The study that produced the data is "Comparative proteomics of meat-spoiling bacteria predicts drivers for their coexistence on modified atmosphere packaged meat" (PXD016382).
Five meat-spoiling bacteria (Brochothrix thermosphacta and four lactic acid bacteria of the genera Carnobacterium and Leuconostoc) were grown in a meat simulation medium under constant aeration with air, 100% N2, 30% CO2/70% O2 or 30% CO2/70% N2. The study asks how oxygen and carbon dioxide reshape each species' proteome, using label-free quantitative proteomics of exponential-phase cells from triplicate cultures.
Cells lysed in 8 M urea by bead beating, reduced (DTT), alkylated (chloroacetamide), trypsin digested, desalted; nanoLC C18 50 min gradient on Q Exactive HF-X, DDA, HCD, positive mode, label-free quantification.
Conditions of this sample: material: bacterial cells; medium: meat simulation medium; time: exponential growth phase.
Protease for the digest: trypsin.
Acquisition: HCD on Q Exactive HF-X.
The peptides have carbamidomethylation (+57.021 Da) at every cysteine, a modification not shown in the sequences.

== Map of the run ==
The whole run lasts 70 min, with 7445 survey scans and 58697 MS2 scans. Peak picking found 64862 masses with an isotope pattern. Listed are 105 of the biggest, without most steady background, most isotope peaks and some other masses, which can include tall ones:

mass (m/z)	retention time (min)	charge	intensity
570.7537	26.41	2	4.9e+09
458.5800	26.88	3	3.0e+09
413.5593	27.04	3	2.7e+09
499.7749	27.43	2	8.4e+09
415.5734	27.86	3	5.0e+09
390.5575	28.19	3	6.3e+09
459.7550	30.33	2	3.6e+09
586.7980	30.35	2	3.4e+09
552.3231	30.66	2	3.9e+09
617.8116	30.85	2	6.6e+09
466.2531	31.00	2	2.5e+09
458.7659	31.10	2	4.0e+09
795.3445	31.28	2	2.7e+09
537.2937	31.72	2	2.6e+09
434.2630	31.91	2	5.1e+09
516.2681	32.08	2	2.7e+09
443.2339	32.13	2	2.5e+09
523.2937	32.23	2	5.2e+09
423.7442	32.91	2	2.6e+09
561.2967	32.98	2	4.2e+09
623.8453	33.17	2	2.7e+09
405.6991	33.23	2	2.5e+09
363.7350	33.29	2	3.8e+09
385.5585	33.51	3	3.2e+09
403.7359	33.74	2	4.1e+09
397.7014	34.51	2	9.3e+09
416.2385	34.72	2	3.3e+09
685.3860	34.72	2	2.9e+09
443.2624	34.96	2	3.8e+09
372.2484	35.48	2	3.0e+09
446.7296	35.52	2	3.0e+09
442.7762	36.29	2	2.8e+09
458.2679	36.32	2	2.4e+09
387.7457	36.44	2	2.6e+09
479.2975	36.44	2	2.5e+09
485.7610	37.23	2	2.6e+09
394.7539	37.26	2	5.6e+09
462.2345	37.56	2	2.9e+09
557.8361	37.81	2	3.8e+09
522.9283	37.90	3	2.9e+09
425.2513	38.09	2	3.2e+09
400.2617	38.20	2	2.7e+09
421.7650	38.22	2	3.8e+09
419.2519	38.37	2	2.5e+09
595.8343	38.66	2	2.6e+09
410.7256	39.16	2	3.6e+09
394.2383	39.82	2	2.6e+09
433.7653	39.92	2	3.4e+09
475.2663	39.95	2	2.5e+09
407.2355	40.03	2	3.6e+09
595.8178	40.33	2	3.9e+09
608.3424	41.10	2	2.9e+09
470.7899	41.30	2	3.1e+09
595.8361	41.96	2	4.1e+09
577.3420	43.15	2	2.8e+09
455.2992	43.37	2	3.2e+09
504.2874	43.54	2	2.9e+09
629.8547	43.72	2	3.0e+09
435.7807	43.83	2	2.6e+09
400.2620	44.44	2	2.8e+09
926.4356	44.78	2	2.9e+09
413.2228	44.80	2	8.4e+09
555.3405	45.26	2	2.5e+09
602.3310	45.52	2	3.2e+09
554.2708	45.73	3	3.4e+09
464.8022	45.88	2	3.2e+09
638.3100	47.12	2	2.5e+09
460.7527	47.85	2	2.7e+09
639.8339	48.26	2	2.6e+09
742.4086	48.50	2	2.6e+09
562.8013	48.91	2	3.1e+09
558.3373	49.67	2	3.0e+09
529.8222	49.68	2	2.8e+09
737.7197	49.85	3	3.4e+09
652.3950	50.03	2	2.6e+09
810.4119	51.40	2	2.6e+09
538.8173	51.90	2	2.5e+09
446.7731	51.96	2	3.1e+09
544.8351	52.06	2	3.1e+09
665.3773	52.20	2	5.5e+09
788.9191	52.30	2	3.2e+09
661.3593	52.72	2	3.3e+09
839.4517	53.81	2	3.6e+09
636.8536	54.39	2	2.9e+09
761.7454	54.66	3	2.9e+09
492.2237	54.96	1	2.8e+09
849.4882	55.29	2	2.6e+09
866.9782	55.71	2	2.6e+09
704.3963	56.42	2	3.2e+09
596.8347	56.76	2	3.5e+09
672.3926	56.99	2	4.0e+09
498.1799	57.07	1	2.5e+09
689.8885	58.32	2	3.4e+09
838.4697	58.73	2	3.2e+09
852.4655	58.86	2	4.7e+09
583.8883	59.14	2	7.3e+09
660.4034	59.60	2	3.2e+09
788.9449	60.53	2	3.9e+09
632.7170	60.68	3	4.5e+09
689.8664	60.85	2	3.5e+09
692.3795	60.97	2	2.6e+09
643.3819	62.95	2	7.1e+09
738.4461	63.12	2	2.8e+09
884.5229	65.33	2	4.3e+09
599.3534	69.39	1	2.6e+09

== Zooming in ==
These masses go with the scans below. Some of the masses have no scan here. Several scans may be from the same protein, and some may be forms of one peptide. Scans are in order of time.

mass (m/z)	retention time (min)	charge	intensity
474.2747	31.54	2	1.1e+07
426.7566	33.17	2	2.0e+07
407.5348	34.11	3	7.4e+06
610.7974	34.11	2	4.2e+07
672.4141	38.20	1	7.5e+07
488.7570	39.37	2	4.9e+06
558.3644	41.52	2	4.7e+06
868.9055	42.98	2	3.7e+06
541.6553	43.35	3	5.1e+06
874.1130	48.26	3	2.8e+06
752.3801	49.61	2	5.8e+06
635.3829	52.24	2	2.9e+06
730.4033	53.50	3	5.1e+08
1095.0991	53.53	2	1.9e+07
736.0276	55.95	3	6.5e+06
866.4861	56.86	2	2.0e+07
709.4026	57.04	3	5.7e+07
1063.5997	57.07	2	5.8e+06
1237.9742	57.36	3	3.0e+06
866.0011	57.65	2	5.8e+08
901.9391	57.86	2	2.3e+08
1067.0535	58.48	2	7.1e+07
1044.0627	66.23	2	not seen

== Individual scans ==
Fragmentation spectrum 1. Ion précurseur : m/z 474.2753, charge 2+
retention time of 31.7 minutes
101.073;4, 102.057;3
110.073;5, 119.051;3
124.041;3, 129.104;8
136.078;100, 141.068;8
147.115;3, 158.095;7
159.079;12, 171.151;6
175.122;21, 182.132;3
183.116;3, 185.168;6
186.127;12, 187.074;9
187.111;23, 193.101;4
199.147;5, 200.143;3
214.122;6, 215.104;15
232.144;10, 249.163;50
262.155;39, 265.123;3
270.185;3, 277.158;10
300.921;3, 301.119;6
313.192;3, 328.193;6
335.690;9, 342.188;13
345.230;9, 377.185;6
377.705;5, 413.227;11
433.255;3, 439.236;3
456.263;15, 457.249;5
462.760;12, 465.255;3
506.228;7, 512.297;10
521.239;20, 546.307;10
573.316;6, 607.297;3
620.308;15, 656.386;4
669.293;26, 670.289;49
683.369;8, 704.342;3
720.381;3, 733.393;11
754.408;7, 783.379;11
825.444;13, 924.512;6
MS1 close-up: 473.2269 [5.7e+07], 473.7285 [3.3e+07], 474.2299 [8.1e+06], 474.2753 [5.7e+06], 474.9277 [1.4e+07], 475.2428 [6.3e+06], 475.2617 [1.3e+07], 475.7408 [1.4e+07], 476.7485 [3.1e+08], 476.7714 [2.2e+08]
Ranking: no reliable match

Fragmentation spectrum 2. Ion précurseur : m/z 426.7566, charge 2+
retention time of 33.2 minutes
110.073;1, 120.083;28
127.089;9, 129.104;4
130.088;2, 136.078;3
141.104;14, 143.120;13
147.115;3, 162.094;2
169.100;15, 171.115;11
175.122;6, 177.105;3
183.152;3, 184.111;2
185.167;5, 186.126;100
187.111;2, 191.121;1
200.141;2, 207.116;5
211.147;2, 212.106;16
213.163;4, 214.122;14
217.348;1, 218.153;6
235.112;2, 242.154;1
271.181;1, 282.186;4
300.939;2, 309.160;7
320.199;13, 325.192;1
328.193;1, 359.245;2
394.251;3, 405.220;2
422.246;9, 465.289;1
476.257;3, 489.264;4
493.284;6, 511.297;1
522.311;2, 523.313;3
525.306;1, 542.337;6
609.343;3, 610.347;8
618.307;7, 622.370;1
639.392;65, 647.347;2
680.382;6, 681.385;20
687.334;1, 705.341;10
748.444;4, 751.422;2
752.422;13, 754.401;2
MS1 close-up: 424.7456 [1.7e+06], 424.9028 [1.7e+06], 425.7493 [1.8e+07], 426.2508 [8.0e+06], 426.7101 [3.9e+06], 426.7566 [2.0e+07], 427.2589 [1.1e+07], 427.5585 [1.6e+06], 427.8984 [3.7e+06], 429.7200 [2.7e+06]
Ranking:
#1 NVPNPIAK (55%)
#2 something unlisted (45%)
Peak annotations: 186.126 a2+, 639.392 y6+, 212.106 int. PN, 214.122 b2+, 320.199 y6++, 422.246 int. PNPI, 309.160 int. PNP, 493.284 int. PNPIA, 218.153 y2+, 542.337 y5+, 282.186 int. PIA, 129.104 y1-H2O+, 147.115 y1+, 183.152 int. PI-CO, 211.147 int. PI, 200.141 y2-H2O+, 130.088 y1-NH3+, 184.111 int. PN-CO, 325.192 int. NPI, 525.306 y5-NH3+, 622.370 y6-NH3+
Probable co-eluting peptide: VAASYALR (2+, m/z 425.75): 171.115 b2+, 175.122 y1+, 242.154 b3+, 359.245 y3+, 522.311 y4+, 609.343 y5+, 680.382 y6+, 751.422 y7+

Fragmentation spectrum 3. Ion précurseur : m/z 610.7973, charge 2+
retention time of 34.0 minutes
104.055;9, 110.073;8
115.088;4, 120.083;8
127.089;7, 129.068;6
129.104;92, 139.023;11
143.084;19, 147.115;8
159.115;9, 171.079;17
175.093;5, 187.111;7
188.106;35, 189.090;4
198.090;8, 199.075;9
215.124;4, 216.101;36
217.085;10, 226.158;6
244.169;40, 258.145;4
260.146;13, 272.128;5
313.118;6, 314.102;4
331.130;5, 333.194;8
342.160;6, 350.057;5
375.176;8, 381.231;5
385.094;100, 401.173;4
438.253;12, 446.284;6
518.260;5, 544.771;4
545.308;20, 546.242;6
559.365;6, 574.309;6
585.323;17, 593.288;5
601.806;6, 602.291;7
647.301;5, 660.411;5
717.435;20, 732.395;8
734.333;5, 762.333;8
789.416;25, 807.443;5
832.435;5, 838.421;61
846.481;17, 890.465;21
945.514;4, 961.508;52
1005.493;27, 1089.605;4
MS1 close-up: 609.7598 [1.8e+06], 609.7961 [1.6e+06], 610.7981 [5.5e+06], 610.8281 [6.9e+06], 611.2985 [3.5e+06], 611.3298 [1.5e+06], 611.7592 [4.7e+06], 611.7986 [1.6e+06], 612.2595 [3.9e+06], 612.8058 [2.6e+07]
Ranking:
#1 NTDTGFFGHPK (99%)
Peak annotations: 129.104 y1-H2O+, 244.169 y2+, 216.101 b2+, 188.106 a2+, 1005.493 y9+, 789.416 y7+, 890.465 y8+, 585.323 y5+, 438.253 y4+, 199.075 b2-NH3+, 147.115 y1+, 732.395 y6+, 120.083 imm F, 198.090 b2-H2O+, 110.073 imm H, 226.158 y2-H2O+, 313.118 b3-H2O+, 342.160 int. FGH, 381.231 y3+, 331.130 b3+, 544.771 y10-H2O++, 314.102 b3-NH3+

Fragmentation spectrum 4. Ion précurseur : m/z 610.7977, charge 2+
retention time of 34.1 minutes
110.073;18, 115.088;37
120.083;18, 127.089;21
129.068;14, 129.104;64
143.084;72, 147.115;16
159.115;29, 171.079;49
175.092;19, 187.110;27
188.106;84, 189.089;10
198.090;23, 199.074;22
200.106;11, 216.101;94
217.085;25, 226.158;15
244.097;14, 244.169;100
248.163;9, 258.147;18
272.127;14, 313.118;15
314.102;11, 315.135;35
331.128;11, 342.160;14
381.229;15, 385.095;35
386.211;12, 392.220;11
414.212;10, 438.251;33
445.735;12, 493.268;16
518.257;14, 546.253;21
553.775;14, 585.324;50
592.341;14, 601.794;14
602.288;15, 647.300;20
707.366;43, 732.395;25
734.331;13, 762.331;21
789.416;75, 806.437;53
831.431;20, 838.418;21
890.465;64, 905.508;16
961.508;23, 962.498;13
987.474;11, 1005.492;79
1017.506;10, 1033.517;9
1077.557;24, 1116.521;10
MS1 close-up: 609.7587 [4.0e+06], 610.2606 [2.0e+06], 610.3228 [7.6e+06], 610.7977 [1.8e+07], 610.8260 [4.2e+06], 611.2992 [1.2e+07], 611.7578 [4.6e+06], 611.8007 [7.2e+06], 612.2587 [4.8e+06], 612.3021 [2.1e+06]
The same precursor as scan 3 and at about the same time. Shared peaks include that scan's y2+, y3+, y4+, y5+, y6+, y7+, y8+ and y9+.
Ranking:
#1 NTDTGFFGHPK (99%)
Peak annotations: 244.169 y2+, 216.101 b2+, 188.106 a2+, 1005.492 y9+, 789.416 y7+, 890.465 y8+, 129.104 y1-H2O+, 585.324 y5+, 438.251 y4+, 217.085 int. TD, 732.395 y6+, 198.090 b2-H2O+, 199.074 b2-NH3+, 120.083 imm F, 110.073 imm H, 147.115 y1+, 381.229 y3+, 313.118 b3-H2O+, 226.158 y2-H2O+, 602.288 p-NH3++, 601.794 p-H2O++, 553.775 y10++, 342.160 int. FGH, 445.735 y8++, 331.128 b3+, 314.102 b3-NH3+, 987.474 y9-H2O+, 189.089 int. TD-CO

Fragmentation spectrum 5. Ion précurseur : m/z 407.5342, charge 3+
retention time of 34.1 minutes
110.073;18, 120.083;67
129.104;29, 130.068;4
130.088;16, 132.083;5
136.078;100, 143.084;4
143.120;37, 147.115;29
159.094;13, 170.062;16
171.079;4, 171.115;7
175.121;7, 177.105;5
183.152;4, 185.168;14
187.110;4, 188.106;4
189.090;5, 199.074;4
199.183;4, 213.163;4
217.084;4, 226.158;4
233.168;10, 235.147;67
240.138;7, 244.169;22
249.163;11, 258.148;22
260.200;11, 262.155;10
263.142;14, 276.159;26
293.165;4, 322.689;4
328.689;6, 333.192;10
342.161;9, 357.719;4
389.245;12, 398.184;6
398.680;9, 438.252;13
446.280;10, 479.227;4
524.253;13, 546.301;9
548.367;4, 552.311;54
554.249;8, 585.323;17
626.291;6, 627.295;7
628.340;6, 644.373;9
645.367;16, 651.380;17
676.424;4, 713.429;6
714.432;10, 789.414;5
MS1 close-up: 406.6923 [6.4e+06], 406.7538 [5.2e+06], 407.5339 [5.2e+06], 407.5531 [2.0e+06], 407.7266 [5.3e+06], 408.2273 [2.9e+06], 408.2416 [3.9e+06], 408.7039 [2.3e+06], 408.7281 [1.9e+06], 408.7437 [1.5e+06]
Same neutral mass as scan 4, at another charge and at about the same time. Shared peaks include that scan's y1+, y2+, y4+, y5+ and y7+.
Ranking:
#1 NTDTGFFGHPK (99%)
Peak annotations: 120.083 imm F, 129.104 y1-H2O+, 147.115 y1+, 244.169 y2+, 110.073 imm H, 585.323 y5+, 130.088 y1-NH3+, 438.252 y4+, 342.161 int. FGH, 789.414 y7+, 188.106 a2+, 199.074 b2-NH3+, 293.165 y5++, 226.158 y2-H2O+

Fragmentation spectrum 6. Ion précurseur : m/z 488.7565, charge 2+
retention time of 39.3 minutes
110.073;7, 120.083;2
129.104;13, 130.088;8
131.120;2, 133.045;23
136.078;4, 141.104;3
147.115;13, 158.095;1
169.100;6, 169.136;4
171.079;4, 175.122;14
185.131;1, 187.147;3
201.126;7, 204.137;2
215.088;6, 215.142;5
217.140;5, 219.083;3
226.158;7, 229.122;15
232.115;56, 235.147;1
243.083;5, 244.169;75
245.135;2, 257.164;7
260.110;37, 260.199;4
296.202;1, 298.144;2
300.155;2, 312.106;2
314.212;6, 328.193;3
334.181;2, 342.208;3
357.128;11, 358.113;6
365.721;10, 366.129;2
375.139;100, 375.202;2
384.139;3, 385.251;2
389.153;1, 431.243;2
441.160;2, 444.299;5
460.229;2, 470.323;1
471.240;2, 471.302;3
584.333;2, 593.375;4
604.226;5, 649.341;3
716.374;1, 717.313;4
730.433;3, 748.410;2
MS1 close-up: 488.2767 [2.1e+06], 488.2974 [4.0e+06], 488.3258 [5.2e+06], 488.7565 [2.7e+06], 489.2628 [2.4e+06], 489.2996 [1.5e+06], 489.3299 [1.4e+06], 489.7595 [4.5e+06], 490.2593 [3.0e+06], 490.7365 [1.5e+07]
Ranking:
#1 DMHGYLLK (90%)
Peak annotations: 147.115 y1+, 129.104 y1-H2O+, 365.721 y6++, 130.088 y1-NH3+, 110.073 imm H, 604.226 b5+, 717.313 b6+, 260.199 y2+, 593.375 y5+, 136.078 imm Y, 219.083 a2+, 730.433 y6+, 384.139 b3+, 441.160 b4+, 431.243 y7++, 366.129 b3-H2O+

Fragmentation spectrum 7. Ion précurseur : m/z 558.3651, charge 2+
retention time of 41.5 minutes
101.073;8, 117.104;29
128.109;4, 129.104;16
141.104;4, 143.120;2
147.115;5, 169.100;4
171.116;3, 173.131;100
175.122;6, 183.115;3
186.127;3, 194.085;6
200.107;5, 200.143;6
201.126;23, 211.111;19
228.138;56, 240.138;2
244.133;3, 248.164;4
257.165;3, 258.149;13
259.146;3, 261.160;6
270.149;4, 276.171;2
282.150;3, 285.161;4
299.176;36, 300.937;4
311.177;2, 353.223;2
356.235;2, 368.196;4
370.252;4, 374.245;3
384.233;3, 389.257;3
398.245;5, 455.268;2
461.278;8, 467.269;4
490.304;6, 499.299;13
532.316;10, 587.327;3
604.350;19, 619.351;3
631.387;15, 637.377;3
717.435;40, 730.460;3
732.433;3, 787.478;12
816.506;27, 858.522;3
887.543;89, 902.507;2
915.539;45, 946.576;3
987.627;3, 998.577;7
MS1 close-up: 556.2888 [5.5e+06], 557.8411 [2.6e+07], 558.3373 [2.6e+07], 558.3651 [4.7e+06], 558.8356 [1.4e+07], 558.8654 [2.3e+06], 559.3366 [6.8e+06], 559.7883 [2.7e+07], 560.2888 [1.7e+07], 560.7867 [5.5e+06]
Ranking:
#1 KAIESIILTK (90%)
Peak annotations: 200.143 b2+, 147.115 y1+, 248.164 y2+, 987.627 y9+, 183.115 b2-NH3+

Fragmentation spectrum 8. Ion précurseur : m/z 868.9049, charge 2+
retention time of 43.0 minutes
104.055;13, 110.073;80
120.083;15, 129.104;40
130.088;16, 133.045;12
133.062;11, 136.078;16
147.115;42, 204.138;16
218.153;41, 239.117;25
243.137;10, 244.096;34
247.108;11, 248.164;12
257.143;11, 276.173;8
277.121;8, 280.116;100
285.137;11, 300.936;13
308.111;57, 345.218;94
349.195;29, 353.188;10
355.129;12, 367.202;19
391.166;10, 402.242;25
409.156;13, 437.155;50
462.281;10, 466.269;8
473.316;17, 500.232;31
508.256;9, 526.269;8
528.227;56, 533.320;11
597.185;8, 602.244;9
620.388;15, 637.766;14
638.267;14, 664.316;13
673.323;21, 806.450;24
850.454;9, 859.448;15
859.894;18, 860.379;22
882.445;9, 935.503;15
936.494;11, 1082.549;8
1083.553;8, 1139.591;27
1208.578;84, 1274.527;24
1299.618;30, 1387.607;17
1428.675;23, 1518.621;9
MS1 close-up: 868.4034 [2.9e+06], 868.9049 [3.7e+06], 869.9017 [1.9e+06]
Ranking:
#1 DQFHPNDEGYALMAK at M+1 (99%)
Peak annotations: 1208.578 y11+, 110.073 imm H, 528.227 b4+, 147.115 y1+, 218.153 y2+, 129.104 y1-H2O+, 244.096 b2+, 500.232 a4+, 349.195 y3+, 1274.527 b11+, 673.323 y12++, 859.894 p-NH3++, 1387.607 b12+, 130.088 y1-NH3+, 136.078 imm Y, 120.083 imm F, 638.267 b11++ M+1, 637.766 b11++, 664.316 y12-H2O++, 104.055 imm M, 257.143 int. FH-CO, 285.137 int. FH, 533.320 y5+, 462.281 y4+, 391.166 b3+, 882.445 y8+, 602.244 b10++

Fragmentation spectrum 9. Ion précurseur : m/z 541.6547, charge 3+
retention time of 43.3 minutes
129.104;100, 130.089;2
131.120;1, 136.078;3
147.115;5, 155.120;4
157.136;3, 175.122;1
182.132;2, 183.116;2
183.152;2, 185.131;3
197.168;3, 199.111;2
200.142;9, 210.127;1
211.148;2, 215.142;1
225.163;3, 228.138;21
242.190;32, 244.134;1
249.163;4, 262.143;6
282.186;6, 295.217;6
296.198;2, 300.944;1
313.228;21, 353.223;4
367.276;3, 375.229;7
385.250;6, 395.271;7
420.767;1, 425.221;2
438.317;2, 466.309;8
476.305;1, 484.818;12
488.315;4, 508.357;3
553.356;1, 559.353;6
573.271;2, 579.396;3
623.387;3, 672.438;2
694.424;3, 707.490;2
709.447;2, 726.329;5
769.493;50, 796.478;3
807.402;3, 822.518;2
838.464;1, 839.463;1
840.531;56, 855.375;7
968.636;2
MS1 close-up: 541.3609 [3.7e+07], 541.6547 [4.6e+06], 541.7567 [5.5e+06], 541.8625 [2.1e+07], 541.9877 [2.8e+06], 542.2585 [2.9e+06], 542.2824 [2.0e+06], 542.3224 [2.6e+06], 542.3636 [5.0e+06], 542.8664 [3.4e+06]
Ranking:
#1 IAGVGTGGTISGVGHVLK (85%)
#2 something unlisted (15%)
Peak annotations: 129.104 y1-H2O+, 242.190 y2-H2O+, 147.115 y1+, 185.131 b2+, 796.478 y8+, 157.136 a2+, 130.089 y1-NH3+, 709.447 y7+, 553.356 y5+

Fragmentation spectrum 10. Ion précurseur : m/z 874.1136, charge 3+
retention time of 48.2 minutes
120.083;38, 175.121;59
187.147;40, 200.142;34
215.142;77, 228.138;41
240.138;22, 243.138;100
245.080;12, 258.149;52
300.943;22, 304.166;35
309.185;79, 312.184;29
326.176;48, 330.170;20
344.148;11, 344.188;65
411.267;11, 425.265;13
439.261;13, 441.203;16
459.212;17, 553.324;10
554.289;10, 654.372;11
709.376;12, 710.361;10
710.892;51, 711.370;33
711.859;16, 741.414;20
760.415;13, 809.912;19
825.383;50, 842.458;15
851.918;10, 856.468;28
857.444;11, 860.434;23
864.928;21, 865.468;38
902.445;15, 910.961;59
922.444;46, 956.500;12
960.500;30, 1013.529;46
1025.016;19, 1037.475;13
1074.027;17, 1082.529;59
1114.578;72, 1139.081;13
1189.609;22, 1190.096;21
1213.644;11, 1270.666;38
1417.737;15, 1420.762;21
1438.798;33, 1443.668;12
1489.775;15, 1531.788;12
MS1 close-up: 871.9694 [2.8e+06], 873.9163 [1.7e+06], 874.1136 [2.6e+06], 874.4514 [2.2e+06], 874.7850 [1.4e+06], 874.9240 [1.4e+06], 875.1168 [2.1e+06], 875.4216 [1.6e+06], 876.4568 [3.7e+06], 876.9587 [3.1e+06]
Ranking:
#1 LETIDEVTTSNFGVTGNTSTQIHR (99%)
Peak annotations: 243.138 b2+, 215.142 a2+, 1114.578 y10+, 344.188 b3+, 910.961 y17++, 1082.529 y20++, 175.121 y1+, 258.149 int. GVT, 326.176 b3-H2O+, 1013.529 y9+, 120.083 imm F, 1270.666 y12+, 960.500 y18++, 312.184 y2+, 860.434 y16++, 1189.609 y22++, 240.138 int. GVT-H2O, 330.170 int. TID, 741.414 y6+, 1025.016 y19++, 809.912 y15++, 459.212 int. ETID, 1074.027 y20-NH3++, 842.458 y7+, 1417.737 y13+, 902.445 y17-NH3++, 1139.081 y21++, 439.261 b4-H2O+, 425.265 y3+, 956.500 y8+, 245.080 int. DE, 1531.788 y14+, 709.376 y13++, 654.372 y5+, 1213.644 y11+, 344.148 int. DEV, 851.918 y16-NH3++, 554.289 b5-H2O+, 553.324 y4+

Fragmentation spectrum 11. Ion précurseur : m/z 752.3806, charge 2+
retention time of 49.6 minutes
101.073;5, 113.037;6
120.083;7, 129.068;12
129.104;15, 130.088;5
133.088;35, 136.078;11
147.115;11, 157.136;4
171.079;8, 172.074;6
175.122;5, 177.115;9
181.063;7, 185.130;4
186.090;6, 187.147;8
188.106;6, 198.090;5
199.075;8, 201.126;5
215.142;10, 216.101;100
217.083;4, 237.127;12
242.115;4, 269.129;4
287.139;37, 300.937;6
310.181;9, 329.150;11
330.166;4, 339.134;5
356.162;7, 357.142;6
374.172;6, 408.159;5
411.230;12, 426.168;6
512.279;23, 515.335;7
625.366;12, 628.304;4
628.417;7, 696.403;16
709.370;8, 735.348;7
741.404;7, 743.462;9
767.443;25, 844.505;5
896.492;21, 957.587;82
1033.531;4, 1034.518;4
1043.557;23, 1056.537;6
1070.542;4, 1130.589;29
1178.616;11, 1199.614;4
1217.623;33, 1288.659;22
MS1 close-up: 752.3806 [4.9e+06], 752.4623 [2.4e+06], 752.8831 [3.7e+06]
Ranking:
#1 TNASSFEAALTTYK (99%)
Peak annotations: 216.101 b2+, 287.139 b3+, 1217.623 y11+, 1130.589 y10+, 767.443 y7+, 1043.557 y9+, 512.279 y4+, 1288.659 y12+, 896.492 y8+, 696.403 y6+, 129.104 y1-H2O+, 411.230 y3+, 625.366 y5+, 147.115 y1+, 136.078 imm Y, 215.142 int. LT, 310.181 y2+, 199.075 b2-NH3+, 187.147 int. LT-CO, 120.083 imm F, 356.162 b4-H2O+, 186.090 int. NA, 357.142 b4-NH3+, 374.172 b4+, 188.106 a2+, 198.090 b2-H2O+, 130.088 y1-NH3+, 1199.614 y11-H2O+, 269.129 b3-H2O+, 157.136 int. AL-CO, 185.130 int. AL

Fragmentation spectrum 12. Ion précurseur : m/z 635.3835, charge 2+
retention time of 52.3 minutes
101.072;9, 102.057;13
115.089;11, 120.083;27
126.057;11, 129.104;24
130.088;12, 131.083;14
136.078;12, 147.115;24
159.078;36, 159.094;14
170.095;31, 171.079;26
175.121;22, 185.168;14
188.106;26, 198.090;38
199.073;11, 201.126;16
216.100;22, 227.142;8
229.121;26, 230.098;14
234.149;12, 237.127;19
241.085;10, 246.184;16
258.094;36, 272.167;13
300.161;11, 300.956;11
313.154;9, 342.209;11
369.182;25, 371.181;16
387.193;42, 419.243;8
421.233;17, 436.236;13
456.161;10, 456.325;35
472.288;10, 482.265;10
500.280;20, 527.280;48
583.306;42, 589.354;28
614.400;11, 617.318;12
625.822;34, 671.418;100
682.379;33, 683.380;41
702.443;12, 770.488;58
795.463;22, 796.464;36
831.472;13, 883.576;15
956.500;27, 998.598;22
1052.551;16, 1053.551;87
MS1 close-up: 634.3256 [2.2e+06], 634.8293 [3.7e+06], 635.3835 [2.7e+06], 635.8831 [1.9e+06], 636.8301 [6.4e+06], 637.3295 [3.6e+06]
Ranking:
#1 SALDLVGGTPIVK (99%)
Peak annotations: 671.418 y7+, 770.488 y8+, 387.193 b4+, 198.090 int. GGT-H2O, 159.078 b2+, 456.325 y4+, 369.182 b4-H2O+, 147.115 y1+, 129.104 y1-H2O+, 216.100 int. GGT, 998.598 y10+, 500.280 b5+, 246.184 y2+, 883.576 y9+, 131.083 a2+, 272.167 b3+, 130.088 y1-NH3+, 300.161 int. ALD, 342.209 int. LDL, 614.400 y6+, 482.265 b5-H2O+, 313.154 int. GGTP

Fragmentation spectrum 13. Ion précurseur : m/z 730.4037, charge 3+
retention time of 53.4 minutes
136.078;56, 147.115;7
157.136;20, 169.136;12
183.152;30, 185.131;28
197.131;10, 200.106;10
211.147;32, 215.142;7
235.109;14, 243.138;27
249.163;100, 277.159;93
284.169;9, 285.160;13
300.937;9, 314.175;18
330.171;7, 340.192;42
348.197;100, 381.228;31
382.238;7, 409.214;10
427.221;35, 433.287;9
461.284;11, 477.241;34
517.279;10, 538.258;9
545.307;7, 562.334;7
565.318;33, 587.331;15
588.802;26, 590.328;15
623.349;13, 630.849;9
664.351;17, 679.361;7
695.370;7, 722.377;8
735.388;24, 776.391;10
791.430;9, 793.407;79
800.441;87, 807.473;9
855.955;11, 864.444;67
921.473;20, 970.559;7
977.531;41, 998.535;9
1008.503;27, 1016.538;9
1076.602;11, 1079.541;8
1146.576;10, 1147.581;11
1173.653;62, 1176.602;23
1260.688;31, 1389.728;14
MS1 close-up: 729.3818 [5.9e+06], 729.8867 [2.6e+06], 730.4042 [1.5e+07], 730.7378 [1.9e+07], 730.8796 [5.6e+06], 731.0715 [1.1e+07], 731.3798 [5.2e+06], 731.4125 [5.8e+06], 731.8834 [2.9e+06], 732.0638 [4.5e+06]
Ranking:
#1 IYALEPLESPVLAGGNPSPHK (99%)
Peak annotations: 249.163 a2+, 348.197 b3+, 277.159 b2+, 800.441 y16++, 793.407 y8+, 864.444 y9+, 1173.653 y12+, 136.078 imm Y, 340.192 int. LEP, 977.531 y10+, 427.221 int. PLES, 477.241 int. YALE, 565.318 y5+, 211.147 int. PL, 1260.688 y13+, 381.228 y3+, 183.152 int. PL-CO, 185.131 int. AL, 243.138 int. LE, 157.136 int. AL-CO, 314.175 int. ALE, 590.328 b5+, 587.331 y12++, 1389.728 y14+, 235.109 int. YA, 623.349 int. PLESPV, 169.136 int. PV-CO, 461.284 b4+, 855.955 y17-H2O++, 1076.602 y11+, 197.131 int. PV, 998.535 b9-H2O+, 791.430 y16-H2O++, 1016.538 b9+, 433.287 a4+, 630.849 y13++, 147.115 y1+, 562.334 a5+, 679.361 y6+, 695.370 y14++, 330.171 int. LES, 215.142 int. LE-CO
Probable co-eluting peptide: IGNPASWAFAEAAR (2+, m/z 730.88): 285.160 b3+, 517.279 y5+, 664.351 y6+, 735.388 y7+, 921.473 y8+, 1008.503 y9+, 1079.541 y10+, 1176.602 y11+

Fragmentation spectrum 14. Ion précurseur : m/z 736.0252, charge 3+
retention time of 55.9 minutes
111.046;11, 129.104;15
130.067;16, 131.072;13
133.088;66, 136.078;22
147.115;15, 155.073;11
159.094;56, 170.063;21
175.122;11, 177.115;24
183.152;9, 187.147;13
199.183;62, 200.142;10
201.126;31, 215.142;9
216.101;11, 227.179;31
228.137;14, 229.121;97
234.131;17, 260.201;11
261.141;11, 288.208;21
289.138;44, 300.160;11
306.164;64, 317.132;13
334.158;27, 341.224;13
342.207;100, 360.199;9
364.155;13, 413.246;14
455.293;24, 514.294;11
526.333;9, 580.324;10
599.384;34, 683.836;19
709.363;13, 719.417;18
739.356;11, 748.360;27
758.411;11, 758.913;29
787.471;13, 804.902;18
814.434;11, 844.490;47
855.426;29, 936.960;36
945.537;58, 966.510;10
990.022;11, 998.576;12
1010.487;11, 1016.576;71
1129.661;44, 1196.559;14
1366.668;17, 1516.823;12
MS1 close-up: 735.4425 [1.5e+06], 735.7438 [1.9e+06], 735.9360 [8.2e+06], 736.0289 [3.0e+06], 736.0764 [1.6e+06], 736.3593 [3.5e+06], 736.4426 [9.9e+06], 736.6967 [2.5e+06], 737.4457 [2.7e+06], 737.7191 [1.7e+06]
Ranking:
#1 WFYTIEGLDDEKEYELR (99%)
Peak annotations: 306.164 a2+, 159.094 imm W, 936.960 y15++, 855.426 y14++, 748.360 y12++, 334.158 b2+, 136.078 imm Y, 288.208 y2+, 683.836 y11++, 804.902 y13++, 1366.668 y11+, 1196.559 y9+, 413.246 int. IEGL, 709.363 y5+, 175.122 y1+, 739.356 y12-H2O++, 300.160 int. IEG, 1010.487 y16++, 966.510 y7+

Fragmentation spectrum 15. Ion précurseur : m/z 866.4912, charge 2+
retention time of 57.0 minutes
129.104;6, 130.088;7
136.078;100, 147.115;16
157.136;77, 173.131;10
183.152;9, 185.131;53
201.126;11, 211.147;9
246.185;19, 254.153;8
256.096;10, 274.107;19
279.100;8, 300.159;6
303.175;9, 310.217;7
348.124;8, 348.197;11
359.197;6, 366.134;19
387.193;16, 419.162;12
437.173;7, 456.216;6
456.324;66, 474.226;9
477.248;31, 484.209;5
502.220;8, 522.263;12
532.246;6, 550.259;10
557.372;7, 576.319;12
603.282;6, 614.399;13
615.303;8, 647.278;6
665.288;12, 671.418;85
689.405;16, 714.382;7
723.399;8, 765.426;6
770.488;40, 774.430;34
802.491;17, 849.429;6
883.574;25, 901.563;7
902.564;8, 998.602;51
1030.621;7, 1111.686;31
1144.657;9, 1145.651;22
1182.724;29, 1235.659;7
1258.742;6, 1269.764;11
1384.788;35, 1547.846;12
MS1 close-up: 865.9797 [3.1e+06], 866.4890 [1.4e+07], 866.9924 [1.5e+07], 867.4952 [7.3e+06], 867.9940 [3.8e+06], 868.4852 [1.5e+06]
Relative to scan 12, this peptide measures about 462.22 Da heavier. The peaks in common include scan 12's y1+, y2+, y4+, y6+, y7+, y8+, y9+ and y10+.
Ranking:
#1 AIYN(+0.98)SALDLVGGTPIVK (99%)
Peak annotations: 136.078 imm Y, 671.418 y7+, 157.136 a2+, 456.324 y4+, 185.131 b2+, 998.602 y10+, 770.488 y8+, 1384.788 y14+, 774.430 y15++, 1111.686 y11+, 1182.724 y12+, 883.574 y9+, 274.107 int. N(+0.98)SA, 366.134 int. YN(+0.98)S, 246.185 y2+, 147.115 y1+, 387.193 int. N(+0.98)SAL, 614.399 y6+, 1547.846 y15+, 522.263 a5+, 348.197 b3+, 1269.764 y13+, 550.259 b5+, 256.096 int. N(+0.98)SA-H2O, 211.147 int. PI, 183.152 int. PI-CO, 279.100 int. YN(+0.98), 348.124 int. YN(+0.98)S-H2O, 437.173 int. YN(+0.98)SA, 557.372 y5+, 310.217 int. PIV, 130.088 y1-NH3+, 603.282 b6-H2O+, 300.159 int. ALD, 129.104 y1-H2O+, 765.426 y15-H2O++, 532.246 b5-H2O+

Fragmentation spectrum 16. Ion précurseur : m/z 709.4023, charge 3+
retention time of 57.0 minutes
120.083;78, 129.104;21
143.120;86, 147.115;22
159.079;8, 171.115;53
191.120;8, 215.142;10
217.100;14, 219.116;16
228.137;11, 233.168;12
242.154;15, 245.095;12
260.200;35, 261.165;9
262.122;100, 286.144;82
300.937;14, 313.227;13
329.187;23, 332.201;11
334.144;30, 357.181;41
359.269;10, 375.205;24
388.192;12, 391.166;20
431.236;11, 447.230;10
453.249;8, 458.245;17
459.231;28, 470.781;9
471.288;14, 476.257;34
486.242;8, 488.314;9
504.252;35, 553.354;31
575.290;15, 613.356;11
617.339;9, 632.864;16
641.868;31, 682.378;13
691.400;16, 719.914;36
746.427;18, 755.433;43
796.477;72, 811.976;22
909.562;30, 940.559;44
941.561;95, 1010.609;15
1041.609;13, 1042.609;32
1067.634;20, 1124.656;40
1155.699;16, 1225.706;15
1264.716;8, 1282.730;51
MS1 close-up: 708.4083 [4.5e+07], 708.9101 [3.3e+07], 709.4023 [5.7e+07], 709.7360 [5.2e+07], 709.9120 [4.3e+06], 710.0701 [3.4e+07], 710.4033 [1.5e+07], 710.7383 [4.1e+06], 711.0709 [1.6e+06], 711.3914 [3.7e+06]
Relative to scan 9, this peptide measures about 503.24 Da heavier. Shared peaks include that scan's y1+, y5+ and y8+.
Ranking:
#1 GLDAFIAGVGTGGTISGVGHVLK (99%)
Peak annotations: 143.120 a2+, 286.144 b3+, 120.083 imm F, 796.477 y8+, 171.115 b2+, 1282.730 y14+, 755.433 y17++, 357.181 b4+, 1124.656 y12+, 719.914 y16++, 260.200 y2+, 504.252 b5+, 641.868 y14++, 553.354 y5+, 334.144 int. DAF, 909.562 y9+, 329.187 a4+, 811.976 y18++, 147.115 y1+, 129.104 y1-H2O+, 1067.634 y11+, 746.427 y17-H2O++, 219.116 int. AF, 632.864 y14-H2O++, 691.400 y15++, 1225.706 y13+, 242.154 int. IAG, 1010.609 y10+, 233.168 int. FI-CO, 613.356 y13++, 228.137 int. AGV, 332.201 int. AFI, 359.269 y3+, 447.230 int. LDAF, 215.142 int. TI, 261.165 int. FI, 617.339 b6+, 191.120 int. AF-CO, 159.079 int. GT, 1264.716 y14-H2O+, 486.242 b5-H2O+
Probable co-eluting peptide: FNLTPNQIIDLK (2+, m/z 708.41): 262.122 b2+, 375.205 b3+, 476.257 b4+, 488.314 y4+, 940.559 y8+, 1041.609 y9+

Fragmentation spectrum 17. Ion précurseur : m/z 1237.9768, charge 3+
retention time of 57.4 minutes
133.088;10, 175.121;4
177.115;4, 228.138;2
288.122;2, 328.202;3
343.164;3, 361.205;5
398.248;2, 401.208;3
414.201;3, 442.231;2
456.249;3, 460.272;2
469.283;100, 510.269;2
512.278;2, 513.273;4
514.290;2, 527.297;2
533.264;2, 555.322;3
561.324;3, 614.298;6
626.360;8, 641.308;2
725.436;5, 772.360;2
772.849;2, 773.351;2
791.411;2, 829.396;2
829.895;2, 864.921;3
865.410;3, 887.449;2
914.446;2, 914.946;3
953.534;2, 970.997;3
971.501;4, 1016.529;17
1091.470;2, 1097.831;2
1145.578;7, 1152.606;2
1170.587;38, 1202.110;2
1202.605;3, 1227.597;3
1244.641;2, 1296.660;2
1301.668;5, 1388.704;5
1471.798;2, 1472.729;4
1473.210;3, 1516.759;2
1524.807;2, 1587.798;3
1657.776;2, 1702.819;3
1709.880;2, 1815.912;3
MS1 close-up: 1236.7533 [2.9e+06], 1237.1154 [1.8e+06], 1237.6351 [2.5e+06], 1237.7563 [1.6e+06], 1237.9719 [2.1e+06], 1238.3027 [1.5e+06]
Ranking: not identified

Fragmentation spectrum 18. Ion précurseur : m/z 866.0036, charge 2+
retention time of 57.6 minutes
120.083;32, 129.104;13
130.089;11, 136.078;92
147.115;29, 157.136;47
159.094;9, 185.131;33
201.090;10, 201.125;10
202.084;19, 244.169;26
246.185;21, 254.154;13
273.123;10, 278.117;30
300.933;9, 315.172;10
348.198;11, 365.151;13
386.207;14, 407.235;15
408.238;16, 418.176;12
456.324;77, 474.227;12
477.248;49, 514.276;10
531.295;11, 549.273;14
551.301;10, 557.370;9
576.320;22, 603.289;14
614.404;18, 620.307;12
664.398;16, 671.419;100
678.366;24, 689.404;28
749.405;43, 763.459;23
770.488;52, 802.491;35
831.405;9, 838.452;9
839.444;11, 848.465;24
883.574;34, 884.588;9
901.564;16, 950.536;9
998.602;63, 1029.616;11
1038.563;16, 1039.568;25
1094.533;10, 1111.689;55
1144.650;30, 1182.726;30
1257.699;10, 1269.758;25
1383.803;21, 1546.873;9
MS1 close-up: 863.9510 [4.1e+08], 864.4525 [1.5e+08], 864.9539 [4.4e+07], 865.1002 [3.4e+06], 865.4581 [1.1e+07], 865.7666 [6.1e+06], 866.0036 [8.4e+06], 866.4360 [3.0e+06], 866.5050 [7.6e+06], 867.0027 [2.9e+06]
Against scan 15, this peptide measures about 0.98 Da lighter. Recurring here: that scan's y5+, y7+, y8+, y9+, y10+, y11+, y12+ and y13+. Moved by the same mass: that scan's b5+ to 549.273, y14+ to 1383.803, y15+ to 1546.873.
Ranking:
#1 AIYNSALDLVGGTPIVK (99%)
Peak annotations: 671.419 y7+, 136.078 imm Y, 456.324 y4+, 998.602 y10+, 1111.689 y11+, 770.488 y8+, 157.136 a2+, 883.574 y9+, 185.131 b2+, 1182.726 y12+, 278.117 int. YN, 147.115 y1+, 1269.758 y13+, 246.185 y2+, 1383.803 y14+, 202.084 int. NS, 386.207 int. NSAL, 603.289 b6-NH3+, 549.273 b5+, 129.104 y1-H2O+, 365.151 int. YNS, 620.307 b6+, 348.198 b3+, 130.089 y1-NH3+, 315.172 int. VGGT, 273.123 int. NSA, 1546.873 y15+, 557.370 y5+, 831.405 b8-NH3+

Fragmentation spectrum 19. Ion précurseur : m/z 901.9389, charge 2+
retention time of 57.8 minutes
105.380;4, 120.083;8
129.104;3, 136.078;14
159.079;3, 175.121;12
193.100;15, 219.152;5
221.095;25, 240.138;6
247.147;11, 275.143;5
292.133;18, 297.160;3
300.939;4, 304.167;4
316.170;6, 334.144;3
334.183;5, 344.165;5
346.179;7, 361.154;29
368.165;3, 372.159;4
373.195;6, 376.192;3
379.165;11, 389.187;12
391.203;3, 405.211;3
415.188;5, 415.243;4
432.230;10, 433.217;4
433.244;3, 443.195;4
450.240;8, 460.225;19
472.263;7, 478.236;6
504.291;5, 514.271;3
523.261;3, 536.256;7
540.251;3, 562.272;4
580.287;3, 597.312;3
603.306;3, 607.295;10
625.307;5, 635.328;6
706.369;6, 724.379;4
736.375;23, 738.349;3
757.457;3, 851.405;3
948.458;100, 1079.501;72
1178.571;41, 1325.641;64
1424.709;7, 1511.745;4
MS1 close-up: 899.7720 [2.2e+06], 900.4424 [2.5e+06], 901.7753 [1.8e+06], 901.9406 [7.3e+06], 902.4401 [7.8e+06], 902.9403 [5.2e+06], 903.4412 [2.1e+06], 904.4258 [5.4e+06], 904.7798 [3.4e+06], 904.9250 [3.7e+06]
Ranking:
#1 GYASVFVMPDTMSIER (99%)
Peak annotations: 948.458 y8+, 1079.501 y9+, 1325.641 y11+, 1178.571 y10+, 361.154 b4-H2O+, 221.095 b2+, 736.375 y6+, 460.225 b5-H2O+, 292.133 b3+, 193.100 a2+, 136.078 imm Y, 175.121 y1+, 247.147 int. VF, 379.165 b4+, 607.295 b6-H2O+, 120.083 imm F, 450.240 a5+, 1424.709 y12+, 706.369 b7-H2O+, 316.170 int. SVF-H2O, 635.328 y5+, 478.236 b5+, 334.183 int. SVF, 219.152 int. VF-CO, 625.307 b6+, 304.167 y2+, 1511.745 y13+, 724.379 b7+, 433.217 int. TMSI, 597.312 a6+, 851.405 y7+, 159.079 int. AS, 540.251 y9++

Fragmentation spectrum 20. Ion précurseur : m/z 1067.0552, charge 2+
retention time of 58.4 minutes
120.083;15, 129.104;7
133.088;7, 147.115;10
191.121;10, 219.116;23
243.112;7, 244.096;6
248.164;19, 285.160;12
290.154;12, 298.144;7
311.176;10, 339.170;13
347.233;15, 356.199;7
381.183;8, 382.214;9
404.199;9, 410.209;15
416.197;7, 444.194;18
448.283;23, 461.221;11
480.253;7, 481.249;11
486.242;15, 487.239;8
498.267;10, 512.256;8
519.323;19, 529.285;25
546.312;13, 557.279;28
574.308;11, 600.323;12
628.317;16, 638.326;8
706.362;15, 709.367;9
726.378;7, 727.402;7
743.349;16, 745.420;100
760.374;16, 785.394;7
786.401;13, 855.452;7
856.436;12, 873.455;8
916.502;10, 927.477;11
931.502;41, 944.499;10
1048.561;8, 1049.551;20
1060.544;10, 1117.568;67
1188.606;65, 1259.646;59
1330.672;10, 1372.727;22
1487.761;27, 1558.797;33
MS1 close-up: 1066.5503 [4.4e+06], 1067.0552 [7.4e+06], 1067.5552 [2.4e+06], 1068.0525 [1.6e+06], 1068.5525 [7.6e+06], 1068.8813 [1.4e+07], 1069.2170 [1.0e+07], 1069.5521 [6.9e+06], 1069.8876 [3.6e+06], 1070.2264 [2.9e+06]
Ranking: unassigned

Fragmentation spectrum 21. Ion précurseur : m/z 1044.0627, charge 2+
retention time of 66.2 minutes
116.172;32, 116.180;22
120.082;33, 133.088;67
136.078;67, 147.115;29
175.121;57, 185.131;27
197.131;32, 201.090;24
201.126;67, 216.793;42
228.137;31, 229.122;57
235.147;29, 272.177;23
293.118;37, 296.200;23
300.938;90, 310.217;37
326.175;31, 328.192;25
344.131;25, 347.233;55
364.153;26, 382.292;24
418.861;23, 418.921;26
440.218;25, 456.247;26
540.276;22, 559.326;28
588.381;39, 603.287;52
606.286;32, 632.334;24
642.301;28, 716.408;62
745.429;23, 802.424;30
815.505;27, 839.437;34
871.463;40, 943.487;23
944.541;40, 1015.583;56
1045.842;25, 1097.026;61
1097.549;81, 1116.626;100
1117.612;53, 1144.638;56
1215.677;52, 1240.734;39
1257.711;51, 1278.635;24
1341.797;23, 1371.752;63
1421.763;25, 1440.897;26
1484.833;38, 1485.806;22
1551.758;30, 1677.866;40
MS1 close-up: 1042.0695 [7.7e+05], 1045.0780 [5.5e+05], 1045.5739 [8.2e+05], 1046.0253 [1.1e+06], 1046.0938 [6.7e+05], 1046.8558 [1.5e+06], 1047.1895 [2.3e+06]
Ranking:
#1 DIVQM(+15.99)LNLEAENIQLSLK (90%)
Peak annotations: 201.126 a2+, 1371.752 y12+, 229.122 b2+, 1144.638 y10+, 1015.583 y9+, 347.233 y3+, 603.287 b5+, 1257.711 y11+, 944.541 y8+, 871.463 y15-H2O++, 588.381 y5+, 1484.833 y13+, 147.115 y1+, 815.505 y7+, 456.247 b4+, 328.192 b3+, 943.487 b8+

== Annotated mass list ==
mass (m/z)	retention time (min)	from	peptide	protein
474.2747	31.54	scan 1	unknown	-
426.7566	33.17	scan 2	NVPNPIAK (uncertain)	dtpT, if the peptide is right
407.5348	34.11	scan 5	NTDTGFFGHPK	dtpT
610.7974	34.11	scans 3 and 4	NTDTGFFGHPK	dtpT
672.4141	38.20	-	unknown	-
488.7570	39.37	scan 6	DMHGYLLK	PadR family transcriptional regulator (A0A291KEQ0)
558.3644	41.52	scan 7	KAIESIILTK	Alkaline shock response membrane anchor protein AmaP (A0A1D2KWJ1)
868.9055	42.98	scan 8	DQFHPNDEGYALMAK at M+1	GDSL family lipase (A0A1D2LG77)
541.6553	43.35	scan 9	IAGVGTGGTISGVGHVLK	cysK
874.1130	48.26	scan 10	LETIDEVTTSNFGVTGNTSTQIHR	GDSL family lipase (A0A1D2LG77)
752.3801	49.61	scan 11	TNASSFEAALTTYK	GDSL family lipase (A0A1D2LG77)
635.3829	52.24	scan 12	SALDLVGGTPIVK	cysK
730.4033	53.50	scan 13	IYALEPLESPVLAGGNPSPHK	cysK
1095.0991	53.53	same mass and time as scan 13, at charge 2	IYALEPLESPVLAGGNPSPHK	cysK
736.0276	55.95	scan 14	WFYTIEGLDDEKEYELR	Lysis protein (A0A291BYU3)
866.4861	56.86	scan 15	AIYN(+0.98)SALDLVGGTPIVK	cysK
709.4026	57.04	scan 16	GLDAFIAGVGTGGTISGVGHVLK	cysK
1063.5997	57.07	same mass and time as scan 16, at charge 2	GLDAFIAGVGTGGTISGVGHVLK	cysK
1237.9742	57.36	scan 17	unknown	-
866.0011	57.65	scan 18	AIYNSALDLVGGTPIVK	cysK
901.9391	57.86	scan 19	GYASVFVMPDTMSIER	cysK
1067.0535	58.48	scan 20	unknown	-
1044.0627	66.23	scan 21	DIVQM(+15.99)LNLEAENIQLSLK	Alkaline shock response membrane anchor protein AmaP (A0A1D2KWJ1)

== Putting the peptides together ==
- Scans 7 and 21: 2 peptides of Alkaline shock response membrane anchor protein AmaP (BTBSAS_120073, A0A1D2KWJ1). These scans cover residues 97-106 and 157-174 of its 189 residues.
- Scans 8, 10 and 11: 3 peptides of GDSL family lipase (CNY62_10920, A0A1D2LG77). These scans cover residues 69-92, 130-143 and 222-236 of its 245 residues.
- Scans 9, 12, 13, 15, 16, 18 and 19: 6 peptides of Cysteine synthase (cysK, A0A1D2L0I8). These scans cover residues 2-18, 87-102, 169-191 and 199-219 of its 310 residues.